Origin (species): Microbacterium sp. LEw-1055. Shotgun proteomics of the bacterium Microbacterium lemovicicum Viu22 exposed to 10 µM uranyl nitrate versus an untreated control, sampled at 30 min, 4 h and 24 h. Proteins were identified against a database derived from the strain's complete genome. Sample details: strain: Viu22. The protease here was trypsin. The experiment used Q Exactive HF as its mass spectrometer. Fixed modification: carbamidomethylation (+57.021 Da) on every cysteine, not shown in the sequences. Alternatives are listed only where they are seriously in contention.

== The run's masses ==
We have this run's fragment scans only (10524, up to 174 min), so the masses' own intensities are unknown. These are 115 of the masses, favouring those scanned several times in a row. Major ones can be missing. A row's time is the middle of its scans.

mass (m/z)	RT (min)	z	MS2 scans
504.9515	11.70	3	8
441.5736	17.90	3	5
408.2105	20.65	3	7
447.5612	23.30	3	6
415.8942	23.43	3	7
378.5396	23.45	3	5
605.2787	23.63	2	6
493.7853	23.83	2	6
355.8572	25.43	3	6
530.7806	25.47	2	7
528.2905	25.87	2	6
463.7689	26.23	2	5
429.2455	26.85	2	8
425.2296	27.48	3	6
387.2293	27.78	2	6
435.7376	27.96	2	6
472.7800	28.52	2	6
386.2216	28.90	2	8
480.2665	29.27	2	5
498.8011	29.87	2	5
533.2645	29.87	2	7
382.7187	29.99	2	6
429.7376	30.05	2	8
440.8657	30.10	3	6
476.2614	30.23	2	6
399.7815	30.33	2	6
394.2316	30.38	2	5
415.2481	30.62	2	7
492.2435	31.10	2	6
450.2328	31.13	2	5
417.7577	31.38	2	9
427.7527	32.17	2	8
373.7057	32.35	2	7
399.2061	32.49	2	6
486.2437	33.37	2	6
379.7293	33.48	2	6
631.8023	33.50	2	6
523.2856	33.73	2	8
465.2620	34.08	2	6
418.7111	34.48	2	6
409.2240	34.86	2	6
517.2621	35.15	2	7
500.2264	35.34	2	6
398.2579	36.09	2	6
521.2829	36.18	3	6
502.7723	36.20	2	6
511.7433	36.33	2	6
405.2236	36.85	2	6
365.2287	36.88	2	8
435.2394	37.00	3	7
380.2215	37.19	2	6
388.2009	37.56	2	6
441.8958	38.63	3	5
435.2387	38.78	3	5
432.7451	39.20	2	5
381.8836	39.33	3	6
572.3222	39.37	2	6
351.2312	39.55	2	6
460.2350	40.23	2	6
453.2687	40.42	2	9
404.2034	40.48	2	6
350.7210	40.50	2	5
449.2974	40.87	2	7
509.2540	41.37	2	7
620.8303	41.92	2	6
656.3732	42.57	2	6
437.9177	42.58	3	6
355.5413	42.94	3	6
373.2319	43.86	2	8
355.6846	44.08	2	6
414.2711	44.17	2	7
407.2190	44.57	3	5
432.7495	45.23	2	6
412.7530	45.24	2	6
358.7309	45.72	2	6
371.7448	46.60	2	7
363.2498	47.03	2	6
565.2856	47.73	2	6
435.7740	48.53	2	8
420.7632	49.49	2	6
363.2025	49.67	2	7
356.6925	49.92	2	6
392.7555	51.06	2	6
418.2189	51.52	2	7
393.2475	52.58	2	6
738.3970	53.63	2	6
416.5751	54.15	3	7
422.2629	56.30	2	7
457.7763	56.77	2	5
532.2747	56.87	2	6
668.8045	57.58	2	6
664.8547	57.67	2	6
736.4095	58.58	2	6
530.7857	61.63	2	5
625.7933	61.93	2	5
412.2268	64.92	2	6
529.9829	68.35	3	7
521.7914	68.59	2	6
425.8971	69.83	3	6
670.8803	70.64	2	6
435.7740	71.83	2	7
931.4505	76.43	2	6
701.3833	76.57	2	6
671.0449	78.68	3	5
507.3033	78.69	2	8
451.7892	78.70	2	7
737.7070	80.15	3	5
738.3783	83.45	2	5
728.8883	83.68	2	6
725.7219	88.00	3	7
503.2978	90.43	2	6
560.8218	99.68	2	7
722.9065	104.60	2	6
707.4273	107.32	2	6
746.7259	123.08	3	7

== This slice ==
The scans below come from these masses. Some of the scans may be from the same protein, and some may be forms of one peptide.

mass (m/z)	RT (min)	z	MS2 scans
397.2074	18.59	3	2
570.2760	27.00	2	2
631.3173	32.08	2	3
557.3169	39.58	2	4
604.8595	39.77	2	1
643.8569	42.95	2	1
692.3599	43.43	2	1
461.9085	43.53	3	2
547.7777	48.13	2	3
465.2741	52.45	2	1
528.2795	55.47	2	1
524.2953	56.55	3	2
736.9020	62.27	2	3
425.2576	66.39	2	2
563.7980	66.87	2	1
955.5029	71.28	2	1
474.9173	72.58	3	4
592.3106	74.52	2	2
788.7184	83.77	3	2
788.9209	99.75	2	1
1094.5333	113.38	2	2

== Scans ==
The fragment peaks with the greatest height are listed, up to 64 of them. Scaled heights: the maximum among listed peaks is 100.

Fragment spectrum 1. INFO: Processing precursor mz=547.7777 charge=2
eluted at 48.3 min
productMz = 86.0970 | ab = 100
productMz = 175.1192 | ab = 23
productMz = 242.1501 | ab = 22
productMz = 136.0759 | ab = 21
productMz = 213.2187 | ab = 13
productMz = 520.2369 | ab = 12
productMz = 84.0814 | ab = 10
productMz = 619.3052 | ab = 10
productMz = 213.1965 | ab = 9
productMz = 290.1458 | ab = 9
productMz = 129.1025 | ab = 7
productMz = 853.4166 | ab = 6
Peptide candidates:
#1 AGLAYVTEDR, probability 99%
What each peak is: 86.0970 is L/I immonium | 136.0759 is Y immonium | 175.1192 is y1 | 242.1501 is b3 | 290.1458 is y2 | 520.2369 is y4 | 619.3052 is y5

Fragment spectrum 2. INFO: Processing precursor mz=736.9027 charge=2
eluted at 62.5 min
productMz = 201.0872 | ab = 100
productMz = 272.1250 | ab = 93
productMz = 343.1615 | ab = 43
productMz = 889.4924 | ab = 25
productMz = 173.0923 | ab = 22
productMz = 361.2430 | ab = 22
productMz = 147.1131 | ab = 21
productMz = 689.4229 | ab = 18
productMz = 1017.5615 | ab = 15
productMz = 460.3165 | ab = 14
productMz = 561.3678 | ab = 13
Peptide candidates:
#1 AQ[+0.9840]AALQEAGATVTLK, probability 98%
What each peak is: 147.1131 is y1 | 173.0923 is a2 | 201.0872 is b2 | 272.1250 is b3 | 343.1615 is b4 | 361.2430 is y3 | 460.3165 is y4 | 561.3678 is y5 | 689.4229 is y7 | 889.4924 is y9 | 1017.5615 is y10

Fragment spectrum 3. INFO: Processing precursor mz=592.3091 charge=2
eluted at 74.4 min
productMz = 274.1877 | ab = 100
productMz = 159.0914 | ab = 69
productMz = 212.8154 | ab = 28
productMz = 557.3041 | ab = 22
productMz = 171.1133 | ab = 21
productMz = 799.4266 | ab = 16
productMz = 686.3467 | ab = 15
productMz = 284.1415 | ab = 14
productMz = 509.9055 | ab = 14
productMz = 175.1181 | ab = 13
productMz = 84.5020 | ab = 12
Peptide candidates:
#1 TPWLEAPDVR, probability 99%
What each peak is: 159.0914 is W immonium | 171.1133 is a2 | 175.1181 is y1 | 274.1877 is y2 | 284.1415 is int(PW) | 557.3041 is y5 | 686.3467 is y6 | 799.4266 is y7

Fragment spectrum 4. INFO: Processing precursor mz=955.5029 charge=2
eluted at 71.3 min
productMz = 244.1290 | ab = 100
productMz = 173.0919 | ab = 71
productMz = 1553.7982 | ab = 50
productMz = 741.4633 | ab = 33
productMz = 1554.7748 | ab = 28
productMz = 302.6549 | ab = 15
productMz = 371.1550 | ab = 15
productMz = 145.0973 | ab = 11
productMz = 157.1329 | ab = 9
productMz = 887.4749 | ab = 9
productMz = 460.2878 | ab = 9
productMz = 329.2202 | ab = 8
Peptide candidates:
#1 TAAIPGTDEQGQPAILATR, probability 90%
What each peak is: 145.0973 is a2 | 173.0919 is b2 | 244.1290 is b3 | 371.1550 is int(PGTD) | 460.2878 is y4 | 741.4633 is y7 | 1553.7982 is y15

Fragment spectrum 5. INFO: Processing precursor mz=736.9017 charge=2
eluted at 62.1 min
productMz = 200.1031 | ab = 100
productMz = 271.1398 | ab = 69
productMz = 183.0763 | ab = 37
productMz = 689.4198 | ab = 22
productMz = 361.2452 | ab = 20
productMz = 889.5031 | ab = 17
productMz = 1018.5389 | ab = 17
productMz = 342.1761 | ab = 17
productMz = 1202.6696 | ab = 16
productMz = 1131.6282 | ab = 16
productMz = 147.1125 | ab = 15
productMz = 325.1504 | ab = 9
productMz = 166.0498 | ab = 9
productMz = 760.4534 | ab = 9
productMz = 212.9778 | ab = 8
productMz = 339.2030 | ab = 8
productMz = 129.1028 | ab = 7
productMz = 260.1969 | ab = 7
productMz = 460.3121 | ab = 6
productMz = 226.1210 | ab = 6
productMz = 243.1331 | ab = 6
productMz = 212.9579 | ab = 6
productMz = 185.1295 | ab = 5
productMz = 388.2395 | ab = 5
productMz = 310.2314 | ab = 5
Same precursor as scan 2 and at about the same time. A modification may sit on another residue here, which would move the fragments between the two sites. The peaks in common include that scan's y1, y3, y4, y7 and y9.
Peptide candidates:
#1 AQAALQ[+0.9840]EAGATVTLK, probability 99%
What each peak is: 129.1028 is y1-H2O | 147.1125 is y1 | 183.0763 is b2-NH3 | 185.1295 is int(AL) | 200.1031 is b2 | 243.1331 is int(LQ[+0.9840]) | 260.1969 is y2 | 271.1398 is b3 | 325.1504 is b4-NH3 | 342.1761 is b4 | 361.2452 is y3 | 460.3121 is y4 | 689.4198 is y7 | 760.4534 is y8 | 889.5031 is y9 | 1018.5389 is y10 | 1131.6282 is y11 | 1202.6696 is y12

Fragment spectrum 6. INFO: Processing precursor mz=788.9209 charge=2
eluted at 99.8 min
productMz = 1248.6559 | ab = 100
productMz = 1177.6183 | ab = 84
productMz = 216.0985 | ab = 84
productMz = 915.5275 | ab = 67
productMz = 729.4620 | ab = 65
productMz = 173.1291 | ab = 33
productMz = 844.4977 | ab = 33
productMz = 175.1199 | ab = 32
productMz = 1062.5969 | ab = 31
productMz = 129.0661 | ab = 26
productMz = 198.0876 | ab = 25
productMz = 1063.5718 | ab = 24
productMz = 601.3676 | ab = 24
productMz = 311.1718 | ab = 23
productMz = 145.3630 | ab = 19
Peptide candidates:
#1 GASIADFADKLEALR, probability 99%
From: Translation initiation factor IF-2 (infB, A0A4Y3QHI4, Microbacterium testaceum)
What each peak is: 129.0661 is b2 | 175.1199 is y1 | 198.0876 is b3-H2O | 216.0985 is b3 | 311.1718 is b4-H2O | 601.3676 is y5 | 729.4620 is y6 | 844.4977 is y7 | 915.5275 is y8 | 1062.5969 is y9 | 1177.6183 is y10 | 1248.6559 is y11

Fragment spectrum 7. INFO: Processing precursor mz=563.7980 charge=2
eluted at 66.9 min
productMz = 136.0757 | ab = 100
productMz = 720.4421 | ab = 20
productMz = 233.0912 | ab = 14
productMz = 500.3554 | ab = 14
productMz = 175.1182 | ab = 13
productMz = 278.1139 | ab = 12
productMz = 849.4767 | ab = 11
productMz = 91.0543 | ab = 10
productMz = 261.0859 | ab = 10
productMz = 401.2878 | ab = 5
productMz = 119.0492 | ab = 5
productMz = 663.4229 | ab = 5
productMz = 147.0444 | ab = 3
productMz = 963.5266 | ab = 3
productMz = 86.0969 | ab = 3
Peptide candidates:
#1 YNEGYVLLR, probability 99%
What each peak is: 86.0969 is L/I immonium | 136.0757 is Y immonium | 175.1182 is y1 | 261.0859 is b2-NH3 | 278.1139 is b2 | 401.2878 is y3 | 500.3554 is y4 | 663.4229 is y5 | 720.4421 is y6 | 849.4767 is y7 | 963.5266 is y8

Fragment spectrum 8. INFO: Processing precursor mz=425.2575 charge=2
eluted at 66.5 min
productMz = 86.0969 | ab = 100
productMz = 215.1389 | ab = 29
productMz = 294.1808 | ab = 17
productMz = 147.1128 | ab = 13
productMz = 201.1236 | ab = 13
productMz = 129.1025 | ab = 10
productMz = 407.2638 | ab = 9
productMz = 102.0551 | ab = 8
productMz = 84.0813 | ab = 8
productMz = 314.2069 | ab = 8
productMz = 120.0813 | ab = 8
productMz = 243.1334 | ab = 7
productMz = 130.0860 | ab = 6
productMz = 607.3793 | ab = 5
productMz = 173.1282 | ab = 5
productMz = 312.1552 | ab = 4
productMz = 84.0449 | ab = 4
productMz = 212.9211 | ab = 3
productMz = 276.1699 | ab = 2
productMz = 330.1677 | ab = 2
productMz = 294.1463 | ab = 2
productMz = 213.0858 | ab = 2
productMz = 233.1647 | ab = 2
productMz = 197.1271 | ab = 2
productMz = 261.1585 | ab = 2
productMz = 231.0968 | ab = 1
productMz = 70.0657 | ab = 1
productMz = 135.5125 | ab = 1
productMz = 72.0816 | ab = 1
Peptide candidates:
#1 LETVLFK, probability 98%
What each peak is: 72.0816 is V immonium | 84.0449 is E-H2O immonium | 84.0813 is K-NH3 immonium | 86.0969 is L/I immonium | 102.0551 is E immonium | 120.0813 is F immonium | 129.1025 is y1-H2O | 130.0860 is y1-NH3 | 147.1128 is y1 | 173.1282 is int(TV-CO) | 201.1236 is int(TV) | 213.0858 is int(ET-H2O) | 215.1389 is a2 | 231.0968 is int(ET) | 233.1647 is int(LF-CO) | 243.1334 is b2 | 261.1585 is int(LF) | 276.1699 is y2-H2O | 294.1808 is y2 | 312.1552 is int(ETV-H2O) | 314.2069 is int(TVL) | 330.1677 is int(ETV) | 407.2638 is y3 | 607.3793 is y5

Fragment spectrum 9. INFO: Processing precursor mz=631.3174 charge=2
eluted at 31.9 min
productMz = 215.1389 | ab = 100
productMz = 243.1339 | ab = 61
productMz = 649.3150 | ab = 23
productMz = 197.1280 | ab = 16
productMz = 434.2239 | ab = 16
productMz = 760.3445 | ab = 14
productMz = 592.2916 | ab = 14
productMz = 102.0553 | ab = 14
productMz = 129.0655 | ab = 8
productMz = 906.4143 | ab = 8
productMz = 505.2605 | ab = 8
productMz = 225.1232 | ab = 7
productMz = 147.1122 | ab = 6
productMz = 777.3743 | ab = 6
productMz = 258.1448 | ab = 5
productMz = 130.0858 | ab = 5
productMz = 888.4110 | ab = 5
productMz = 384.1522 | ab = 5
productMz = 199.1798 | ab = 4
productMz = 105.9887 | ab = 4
Peptide candidates:
#1 ELLEQGSAGTEK, probability 99%
What each peak is: 102.0553 is a1 | 129.0655 is int(AG) | 130.0858 is y1-NH3 | 147.1122 is y1 | 215.1389 is a2 | 225.1232 is b2-H2O | 243.1339 is b2 | 258.1448 is y2-H2O | 434.2239 is y4 | 505.2605 is y5 | 592.2916 is y6 | 649.3150 is y7 | 760.3445 is y8-NH3 | 777.3743 is y8 | 888.4110 is y9-H2O | 906.4143 is y9

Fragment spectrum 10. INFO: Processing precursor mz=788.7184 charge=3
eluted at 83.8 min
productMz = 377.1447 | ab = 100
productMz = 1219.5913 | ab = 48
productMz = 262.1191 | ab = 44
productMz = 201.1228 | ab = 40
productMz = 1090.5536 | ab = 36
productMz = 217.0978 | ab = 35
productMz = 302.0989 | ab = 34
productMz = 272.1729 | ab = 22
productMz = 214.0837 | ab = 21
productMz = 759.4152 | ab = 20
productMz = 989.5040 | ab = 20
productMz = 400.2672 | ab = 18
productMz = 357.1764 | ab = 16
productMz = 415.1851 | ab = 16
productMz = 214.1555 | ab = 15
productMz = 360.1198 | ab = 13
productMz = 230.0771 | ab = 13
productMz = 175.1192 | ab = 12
Peptide candidates:
#1 FNDIQIGDEIETTEMVEKPR, probability 90%
From: Translation initiation factor IF-2 (infB, A0A4Y3QHI4, Microbacterium testaceum)
What each peak is: 175.1192 is y1 | 230.0771 is int(ND) | 262.1191 is b2 | 272.1729 is y2 | 302.0989 is int(GDE) | 357.1764 is int(DIQ) | 360.1198 is b3-NH3 | 377.1447 is b3 | 400.2672 is y3 | 759.4152 is y6 | 989.5040 is y8 | 1090.5536 is y9 | 1219.5913 is y10

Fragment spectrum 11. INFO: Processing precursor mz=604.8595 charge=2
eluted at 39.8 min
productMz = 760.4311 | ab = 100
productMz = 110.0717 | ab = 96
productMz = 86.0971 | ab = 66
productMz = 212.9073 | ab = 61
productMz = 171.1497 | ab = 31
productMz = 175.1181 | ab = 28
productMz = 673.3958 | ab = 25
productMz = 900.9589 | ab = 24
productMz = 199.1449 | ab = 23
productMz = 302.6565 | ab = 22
Peptide candidates:
#1 VVIHSANITVR, probability 90%
What each peak is: 86.0971 is L/I immonium | 110.0717 is H immonium | 171.1497 is a2 | 175.1181 is y1 | 199.1449 is b2 | 673.3958 is y6 | 760.4311 is y7

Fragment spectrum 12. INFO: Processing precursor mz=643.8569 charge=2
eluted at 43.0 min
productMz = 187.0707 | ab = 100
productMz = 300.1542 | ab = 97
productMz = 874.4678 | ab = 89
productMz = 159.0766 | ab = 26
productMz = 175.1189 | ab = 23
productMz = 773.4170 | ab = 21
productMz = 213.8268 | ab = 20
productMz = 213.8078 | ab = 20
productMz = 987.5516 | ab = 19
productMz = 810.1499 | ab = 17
Peptide candidates:
#1 DALLTEGVAGGKR, probability 90%
What each peak is: 159.0766 is a2 | 175.1189 is y1 | 187.0707 is b2 | 300.1542 is b3 | 773.4170 is y8 | 874.4678 is y9 | 987.5516 is y10

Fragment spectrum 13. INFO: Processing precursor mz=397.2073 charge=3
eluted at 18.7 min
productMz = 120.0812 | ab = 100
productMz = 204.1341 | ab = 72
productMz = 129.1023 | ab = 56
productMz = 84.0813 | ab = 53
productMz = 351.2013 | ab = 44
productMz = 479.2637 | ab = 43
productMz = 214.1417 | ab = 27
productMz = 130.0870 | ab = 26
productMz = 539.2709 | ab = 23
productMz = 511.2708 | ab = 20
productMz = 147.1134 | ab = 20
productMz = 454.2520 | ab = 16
Peptide candidates:
#1 GRGPGGGTAGAFGK, probability 90%
From: Translation initiation factor IF-2 (infB, A0A4Y3QHI4, Microbacterium testaceum)
What each peak is: 84.0813 is K-NH3 immonium | 120.0812 is F immonium | 129.1023 is y1-H2O | 130.0870 is y1-NH3 | 147.1134 is y1 | 204.1341 is y2 | 351.2013 is y3 | 479.2637 is y5 | 539.2709 is b7

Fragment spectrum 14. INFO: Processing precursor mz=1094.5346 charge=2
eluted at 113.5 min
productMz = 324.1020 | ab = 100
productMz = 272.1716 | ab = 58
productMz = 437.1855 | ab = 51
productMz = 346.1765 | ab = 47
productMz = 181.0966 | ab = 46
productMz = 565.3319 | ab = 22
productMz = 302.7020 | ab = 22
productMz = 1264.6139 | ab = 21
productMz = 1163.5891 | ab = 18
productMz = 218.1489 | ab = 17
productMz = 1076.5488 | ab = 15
Peptide candidates:
#1 YCLITSWTSGPELDAYIAK, probability 90%
What each peak is: 218.1489 is y2 | 324.1020 is b2 | 437.1855 is b3 | 565.3319 is y5 | 1076.5488 is y10 | 1163.5891 is y11

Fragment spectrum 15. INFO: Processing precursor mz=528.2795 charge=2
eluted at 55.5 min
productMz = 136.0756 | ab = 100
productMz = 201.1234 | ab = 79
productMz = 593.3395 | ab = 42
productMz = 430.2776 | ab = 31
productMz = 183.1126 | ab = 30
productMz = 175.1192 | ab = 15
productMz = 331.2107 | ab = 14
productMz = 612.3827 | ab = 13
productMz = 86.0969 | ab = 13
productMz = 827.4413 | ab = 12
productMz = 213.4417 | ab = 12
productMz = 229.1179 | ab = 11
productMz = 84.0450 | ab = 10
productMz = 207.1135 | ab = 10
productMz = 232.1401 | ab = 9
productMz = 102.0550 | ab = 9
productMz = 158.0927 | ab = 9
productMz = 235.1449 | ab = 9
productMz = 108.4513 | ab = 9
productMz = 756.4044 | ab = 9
Peptide candidates:
#1 EVAYYVVGR, probability 99%
What each peak is: 84.0450 is E-H2O immonium | 102.0550 is a1 | 136.0756 is Y immonium | 158.0927 is y1-NH3 | 175.1192 is y1 | 201.1234 is a2 | 229.1179 is b2 | 232.1401 is y2 | 331.2107 is y3 | 430.2776 is y4 | 593.3395 is y5 | 756.4044 is y6 | 827.4413 is y7

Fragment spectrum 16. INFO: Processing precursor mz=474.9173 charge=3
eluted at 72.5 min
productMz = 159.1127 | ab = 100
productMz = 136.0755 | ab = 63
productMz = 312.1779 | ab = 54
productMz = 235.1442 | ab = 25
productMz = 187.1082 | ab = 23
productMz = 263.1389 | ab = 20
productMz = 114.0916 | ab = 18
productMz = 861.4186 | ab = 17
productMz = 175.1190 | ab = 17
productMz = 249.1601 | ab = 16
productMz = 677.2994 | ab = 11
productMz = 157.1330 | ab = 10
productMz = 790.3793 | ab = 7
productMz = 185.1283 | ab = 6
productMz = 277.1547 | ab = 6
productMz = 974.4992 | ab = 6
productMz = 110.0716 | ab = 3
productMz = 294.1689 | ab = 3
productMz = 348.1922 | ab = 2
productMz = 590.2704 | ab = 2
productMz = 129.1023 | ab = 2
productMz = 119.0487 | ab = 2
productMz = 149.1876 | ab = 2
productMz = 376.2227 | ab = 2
Peptide candidates:
#1 SVVYLALSYDHR, probability 99%
What each peak is: 110.0716 is H immonium | 136.0755 is Y immonium | 157.1330 is int(LA-CO) | 159.1127 is a2 | 175.1190 is y1 | 185.1283 is int(LA) | 187.1082 is b2 | 235.1442 is int(VY-CO) | 249.1601 is int(YL-CO) | 263.1389 is int(VY) | 277.1547 is int(YL) | 294.1689 is y2-H2O | 312.1779 is y2 | 348.1922 is int(YLA) | 376.2227 is int(VYL) | 590.2704 is y4 | 677.2994 is y5 | 790.3793 is y6 | 861.4186 is y7 | 974.4992 is y8

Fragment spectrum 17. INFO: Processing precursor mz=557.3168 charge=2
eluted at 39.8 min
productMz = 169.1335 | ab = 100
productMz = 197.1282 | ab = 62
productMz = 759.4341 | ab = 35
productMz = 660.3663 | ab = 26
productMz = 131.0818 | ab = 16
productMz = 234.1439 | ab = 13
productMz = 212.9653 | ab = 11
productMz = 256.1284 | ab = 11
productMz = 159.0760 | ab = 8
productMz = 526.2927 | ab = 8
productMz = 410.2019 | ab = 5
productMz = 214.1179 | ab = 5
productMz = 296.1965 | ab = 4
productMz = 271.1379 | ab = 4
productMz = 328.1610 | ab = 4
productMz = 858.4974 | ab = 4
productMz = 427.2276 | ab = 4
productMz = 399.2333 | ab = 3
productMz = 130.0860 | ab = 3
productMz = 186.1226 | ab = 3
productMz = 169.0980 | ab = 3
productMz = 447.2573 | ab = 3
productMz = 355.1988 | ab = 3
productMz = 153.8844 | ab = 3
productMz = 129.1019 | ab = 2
Peptide candidates:
#1 SAPVVGGVNVSK, probability 99%
From: Translation initiation factor IF-2 (infB, A0A4Y3QHI4, Microbacterium testaceum)
What each peak is: 129.1019 is y1-H2O | 130.0860 is y1-NH3 | 131.0818 is a2 | 159.0760 is b2 | 214.1179 is int(VGG) | 234.1439 is y2 | 256.1284 is b3 | 271.1379 is int(GVN) | 296.1965 is int(PVV) | 328.1610 is int(GGVN) | 355.1988 is b4 | 447.2573 is y4 | 660.3663 is y7 | 759.4341 is y8 | 858.4974 is y9

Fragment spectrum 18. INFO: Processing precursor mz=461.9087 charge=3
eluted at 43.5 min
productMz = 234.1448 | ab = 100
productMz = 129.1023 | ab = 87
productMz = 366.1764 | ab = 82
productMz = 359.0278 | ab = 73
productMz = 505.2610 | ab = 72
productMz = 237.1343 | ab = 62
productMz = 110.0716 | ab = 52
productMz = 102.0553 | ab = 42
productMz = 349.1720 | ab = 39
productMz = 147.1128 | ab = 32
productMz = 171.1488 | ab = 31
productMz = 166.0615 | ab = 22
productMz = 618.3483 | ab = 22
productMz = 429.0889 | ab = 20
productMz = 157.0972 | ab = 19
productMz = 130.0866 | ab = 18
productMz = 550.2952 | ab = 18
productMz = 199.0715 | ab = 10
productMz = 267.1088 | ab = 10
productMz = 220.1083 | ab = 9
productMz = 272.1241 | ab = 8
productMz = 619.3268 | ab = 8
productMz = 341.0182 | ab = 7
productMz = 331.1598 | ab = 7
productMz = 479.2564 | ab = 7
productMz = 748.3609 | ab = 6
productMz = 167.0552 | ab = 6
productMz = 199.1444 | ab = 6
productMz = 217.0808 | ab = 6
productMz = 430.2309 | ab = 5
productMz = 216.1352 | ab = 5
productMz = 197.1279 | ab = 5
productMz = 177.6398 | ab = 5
Peptide candidates:
#1 VHEIASELGVDSK, probability 99%
From: Translation initiation factor IF-2 (infB, A0A4Y3QHI4, Microbacterium testaceum)
What each peak is: 102.0553 is E immonium | 110.0716 is H immonium | 129.1023 is y1-H2O | 130.0866 is y1-NH3 | 147.1128 is y1 | 157.0972 is int(GV) | 199.0715 is int(SE-H2O) | 216.1352 is y2-H2O | 217.0808 is int(SE) | 234.1448 is y2 | 237.1343 is b2 | 267.1088 is int(HE) | 272.1241 is int(GVD) | 331.1598 is y3-H2O | 349.1720 is y3 | 366.1764 is b3 | 430.2309 is y4-H2O | 479.2564 is b4 | 505.2610 is y5 | 550.2952 is b5 | 618.3483 is y6 | 748.3609 is b7-H2O

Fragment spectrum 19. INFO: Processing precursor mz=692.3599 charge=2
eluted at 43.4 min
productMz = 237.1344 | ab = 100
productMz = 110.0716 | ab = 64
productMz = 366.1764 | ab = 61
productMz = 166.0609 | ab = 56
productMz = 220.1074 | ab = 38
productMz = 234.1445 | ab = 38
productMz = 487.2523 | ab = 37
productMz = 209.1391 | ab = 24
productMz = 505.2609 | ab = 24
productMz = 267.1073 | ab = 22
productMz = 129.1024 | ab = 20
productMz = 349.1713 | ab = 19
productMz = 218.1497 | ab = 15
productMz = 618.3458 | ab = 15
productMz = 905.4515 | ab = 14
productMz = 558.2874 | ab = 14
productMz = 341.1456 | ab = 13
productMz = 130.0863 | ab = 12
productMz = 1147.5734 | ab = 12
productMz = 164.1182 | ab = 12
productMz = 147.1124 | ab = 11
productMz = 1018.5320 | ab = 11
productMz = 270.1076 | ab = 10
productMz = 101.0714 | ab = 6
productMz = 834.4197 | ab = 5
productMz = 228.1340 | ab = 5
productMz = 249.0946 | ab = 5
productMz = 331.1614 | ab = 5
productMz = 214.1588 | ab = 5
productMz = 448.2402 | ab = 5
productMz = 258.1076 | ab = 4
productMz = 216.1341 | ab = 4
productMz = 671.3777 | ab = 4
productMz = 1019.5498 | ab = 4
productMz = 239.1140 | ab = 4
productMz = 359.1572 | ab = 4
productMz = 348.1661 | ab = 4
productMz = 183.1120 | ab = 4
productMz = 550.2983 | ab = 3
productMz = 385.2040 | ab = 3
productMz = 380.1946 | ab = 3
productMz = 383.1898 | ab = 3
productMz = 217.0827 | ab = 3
The same neutral mass as scan 18, at another charge and at about the same time. The peaks in common include that scan's b2, b3, b5, y1, y2, y3, y5 and y6.
Peptide candidates:
#1 VHEIASELGVDSK, probability 99%
From: Translation initiation factor IF-2 (infB, A0A4Y3QHI4, Microbacterium testaceum)
What each peak is: 110.0716 is H immonium | 129.1024 is y1-H2O | 130.0863 is y1-NH3 | 147.1124 is y1 | 209.1391 is a2 | 216.1341 is y2-H2O | 217.0827 is int(SE) | 234.1445 is y2 | 237.1344 is b2 | 239.1140 is int(HE-CO) | 267.1073 is int(HE) | 331.1614 is y3-H2O | 348.1661 is b3-H2O | 349.1713 is y3 | 359.1572 is int(GVDS) | 366.1764 is b3 | 380.1946 is int(HEI) | 448.2402 is y4 | 487.2523 is y5-H2O | 505.2609 is y5 | 550.2983 is b5 | 618.3458 is y6 | 834.4197 is y8 | 905.4515 is y9 | 1018.5320 is y10 | 1147.5734 is y11

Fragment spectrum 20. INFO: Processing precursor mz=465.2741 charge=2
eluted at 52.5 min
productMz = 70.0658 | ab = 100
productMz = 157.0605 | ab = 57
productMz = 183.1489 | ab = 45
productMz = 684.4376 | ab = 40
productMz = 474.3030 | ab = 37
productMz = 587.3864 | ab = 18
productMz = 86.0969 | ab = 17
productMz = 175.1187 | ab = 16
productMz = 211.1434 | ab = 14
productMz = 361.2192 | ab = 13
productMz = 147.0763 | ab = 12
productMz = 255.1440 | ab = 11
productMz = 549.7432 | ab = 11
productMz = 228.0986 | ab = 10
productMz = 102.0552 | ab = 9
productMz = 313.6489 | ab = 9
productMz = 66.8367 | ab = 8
Peptide candidates:
#1 SSAPLLSVR, probability 90%
What each peak is: 70.0658 is P immonium | 86.0969 is L/I immonium | 147.0763 is a2 | 157.0605 is b2-H2O | 175.1187 is y1 | 183.1489 is int(PL-CO) | 211.1434 is int(PL) | 228.0986 is b3-H2O | 361.2192 is y3 | 474.3030 is y4 | 587.3864 is y5 | 684.4376 is y6

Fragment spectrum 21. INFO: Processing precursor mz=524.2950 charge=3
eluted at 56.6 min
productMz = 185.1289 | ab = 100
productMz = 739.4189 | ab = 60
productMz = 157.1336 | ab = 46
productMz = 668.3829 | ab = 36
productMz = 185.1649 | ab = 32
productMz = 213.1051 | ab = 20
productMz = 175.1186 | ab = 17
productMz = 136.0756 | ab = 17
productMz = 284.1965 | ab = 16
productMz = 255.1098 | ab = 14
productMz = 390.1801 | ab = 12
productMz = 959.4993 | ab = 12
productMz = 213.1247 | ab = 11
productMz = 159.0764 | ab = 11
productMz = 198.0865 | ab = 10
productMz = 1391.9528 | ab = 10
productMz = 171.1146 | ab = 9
Peptide candidates:
#1 IAVIGGTGYAGSHIVR, probability 90%
What each peak is: 136.0756 is Y immonium | 157.1336 is a2 | 159.0764 is int(GT) | 175.1186 is y1 | 185.1289 is b2 | 284.1965 is b3 | 668.3829 is y6 | 739.4189 is y7 | 959.4993 is y9

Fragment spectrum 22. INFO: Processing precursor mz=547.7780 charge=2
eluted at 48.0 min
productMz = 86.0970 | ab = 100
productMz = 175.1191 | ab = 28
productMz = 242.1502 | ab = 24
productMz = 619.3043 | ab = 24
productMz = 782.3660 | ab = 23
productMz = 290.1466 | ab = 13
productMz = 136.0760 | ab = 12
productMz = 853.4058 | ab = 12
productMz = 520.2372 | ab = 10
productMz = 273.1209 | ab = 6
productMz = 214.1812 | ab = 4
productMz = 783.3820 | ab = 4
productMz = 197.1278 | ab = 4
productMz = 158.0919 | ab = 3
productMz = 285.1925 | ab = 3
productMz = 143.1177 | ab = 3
Same precursor as scan 1 and at about the same time. Shared peaks include that scan's b3, y1, y2, y4 and y5.
Peptide candidates:
#1 AGLAYVTEDR, probability 99%
What each peak is: 86.0970 is L/I immonium | 136.0760 is Y immonium | 158.0919 is y1-NH3 | 175.1191 is y1 | 242.1502 is b3 | 273.1209 is y2-NH3 | 290.1466 is y2 | 520.2372 is y4 | 619.3043 is y5 | 782.3660 is y6 | 853.4058 is y7

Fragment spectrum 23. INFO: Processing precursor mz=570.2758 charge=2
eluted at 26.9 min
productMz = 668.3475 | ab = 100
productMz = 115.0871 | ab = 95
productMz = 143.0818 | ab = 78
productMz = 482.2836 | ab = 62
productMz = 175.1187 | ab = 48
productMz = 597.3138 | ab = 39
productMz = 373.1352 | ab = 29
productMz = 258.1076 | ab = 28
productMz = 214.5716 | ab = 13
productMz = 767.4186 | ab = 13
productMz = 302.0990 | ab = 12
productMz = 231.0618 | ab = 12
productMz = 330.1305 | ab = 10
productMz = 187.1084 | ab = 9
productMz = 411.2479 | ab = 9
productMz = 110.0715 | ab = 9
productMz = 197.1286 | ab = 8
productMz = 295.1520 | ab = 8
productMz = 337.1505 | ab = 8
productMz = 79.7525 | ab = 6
Peptide candidates:
#1 AADDVADAVHR, probability 99%
What each peak is: 110.0715 is H immonium | 115.0871 is a2 | 143.0818 is b2 | 175.1187 is y1 | 231.0618 is int(DD) | 258.1076 is b3 | 295.1520 is y2-NH3 | 302.0990 is int(ADD) | 330.1305 is int(DDV) | 373.1352 is b4 | 411.2479 is y3 | 482.2836 is y4 | 597.3138 is y5 | 668.3475 is y6 | 767.4186 is y7

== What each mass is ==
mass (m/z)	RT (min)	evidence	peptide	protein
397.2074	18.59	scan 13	GRGPGGGTAGAFGK	infB
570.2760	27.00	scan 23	AADDVADAVHR	-
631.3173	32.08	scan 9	ELLEQGSAGTEK	-
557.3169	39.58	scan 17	SAPVVGGVNVSK	infB
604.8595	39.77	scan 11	VVIHSANITVR	-
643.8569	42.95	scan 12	DALLTEGVAGGKR	-
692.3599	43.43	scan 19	VHEIASELGVDSK	infB
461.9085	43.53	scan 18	VHEIASELGVDSK	infB
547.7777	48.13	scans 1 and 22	AGLAYVTEDR	-
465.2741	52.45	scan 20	SSAPLLSVR	-
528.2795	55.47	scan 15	EVAYYVVGR	-
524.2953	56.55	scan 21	IAVIGGTGYAGSHIVR	-
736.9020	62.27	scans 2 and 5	AQAALQ[+0.9840]EAGATVTLK	-
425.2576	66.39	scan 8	LETVLFK	-
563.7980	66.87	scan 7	YNEGYVLLR	-
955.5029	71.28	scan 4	TAAIPGTDEQGQPAILATR	-
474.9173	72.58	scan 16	SVVYLALSYDHR	-
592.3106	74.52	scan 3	TPWLEAPDVR	-
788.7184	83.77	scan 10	FNDIQIGDEIETTEMVEKPR	infB
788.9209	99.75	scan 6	GASIADFADKLEALR	infB
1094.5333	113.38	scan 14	YCLITSWTSGPELDAYIAK	-

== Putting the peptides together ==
- Scans 6, 10, 13, 17, 18 and 19: 5 peptides of Translation initiation factor IF-2 (infB, A0A4Y3QHI4, Microbacterium testaceum). These scans cover residues 6-18, 282-295, 317-328, 339-353 and 916-935 of its 936 residues.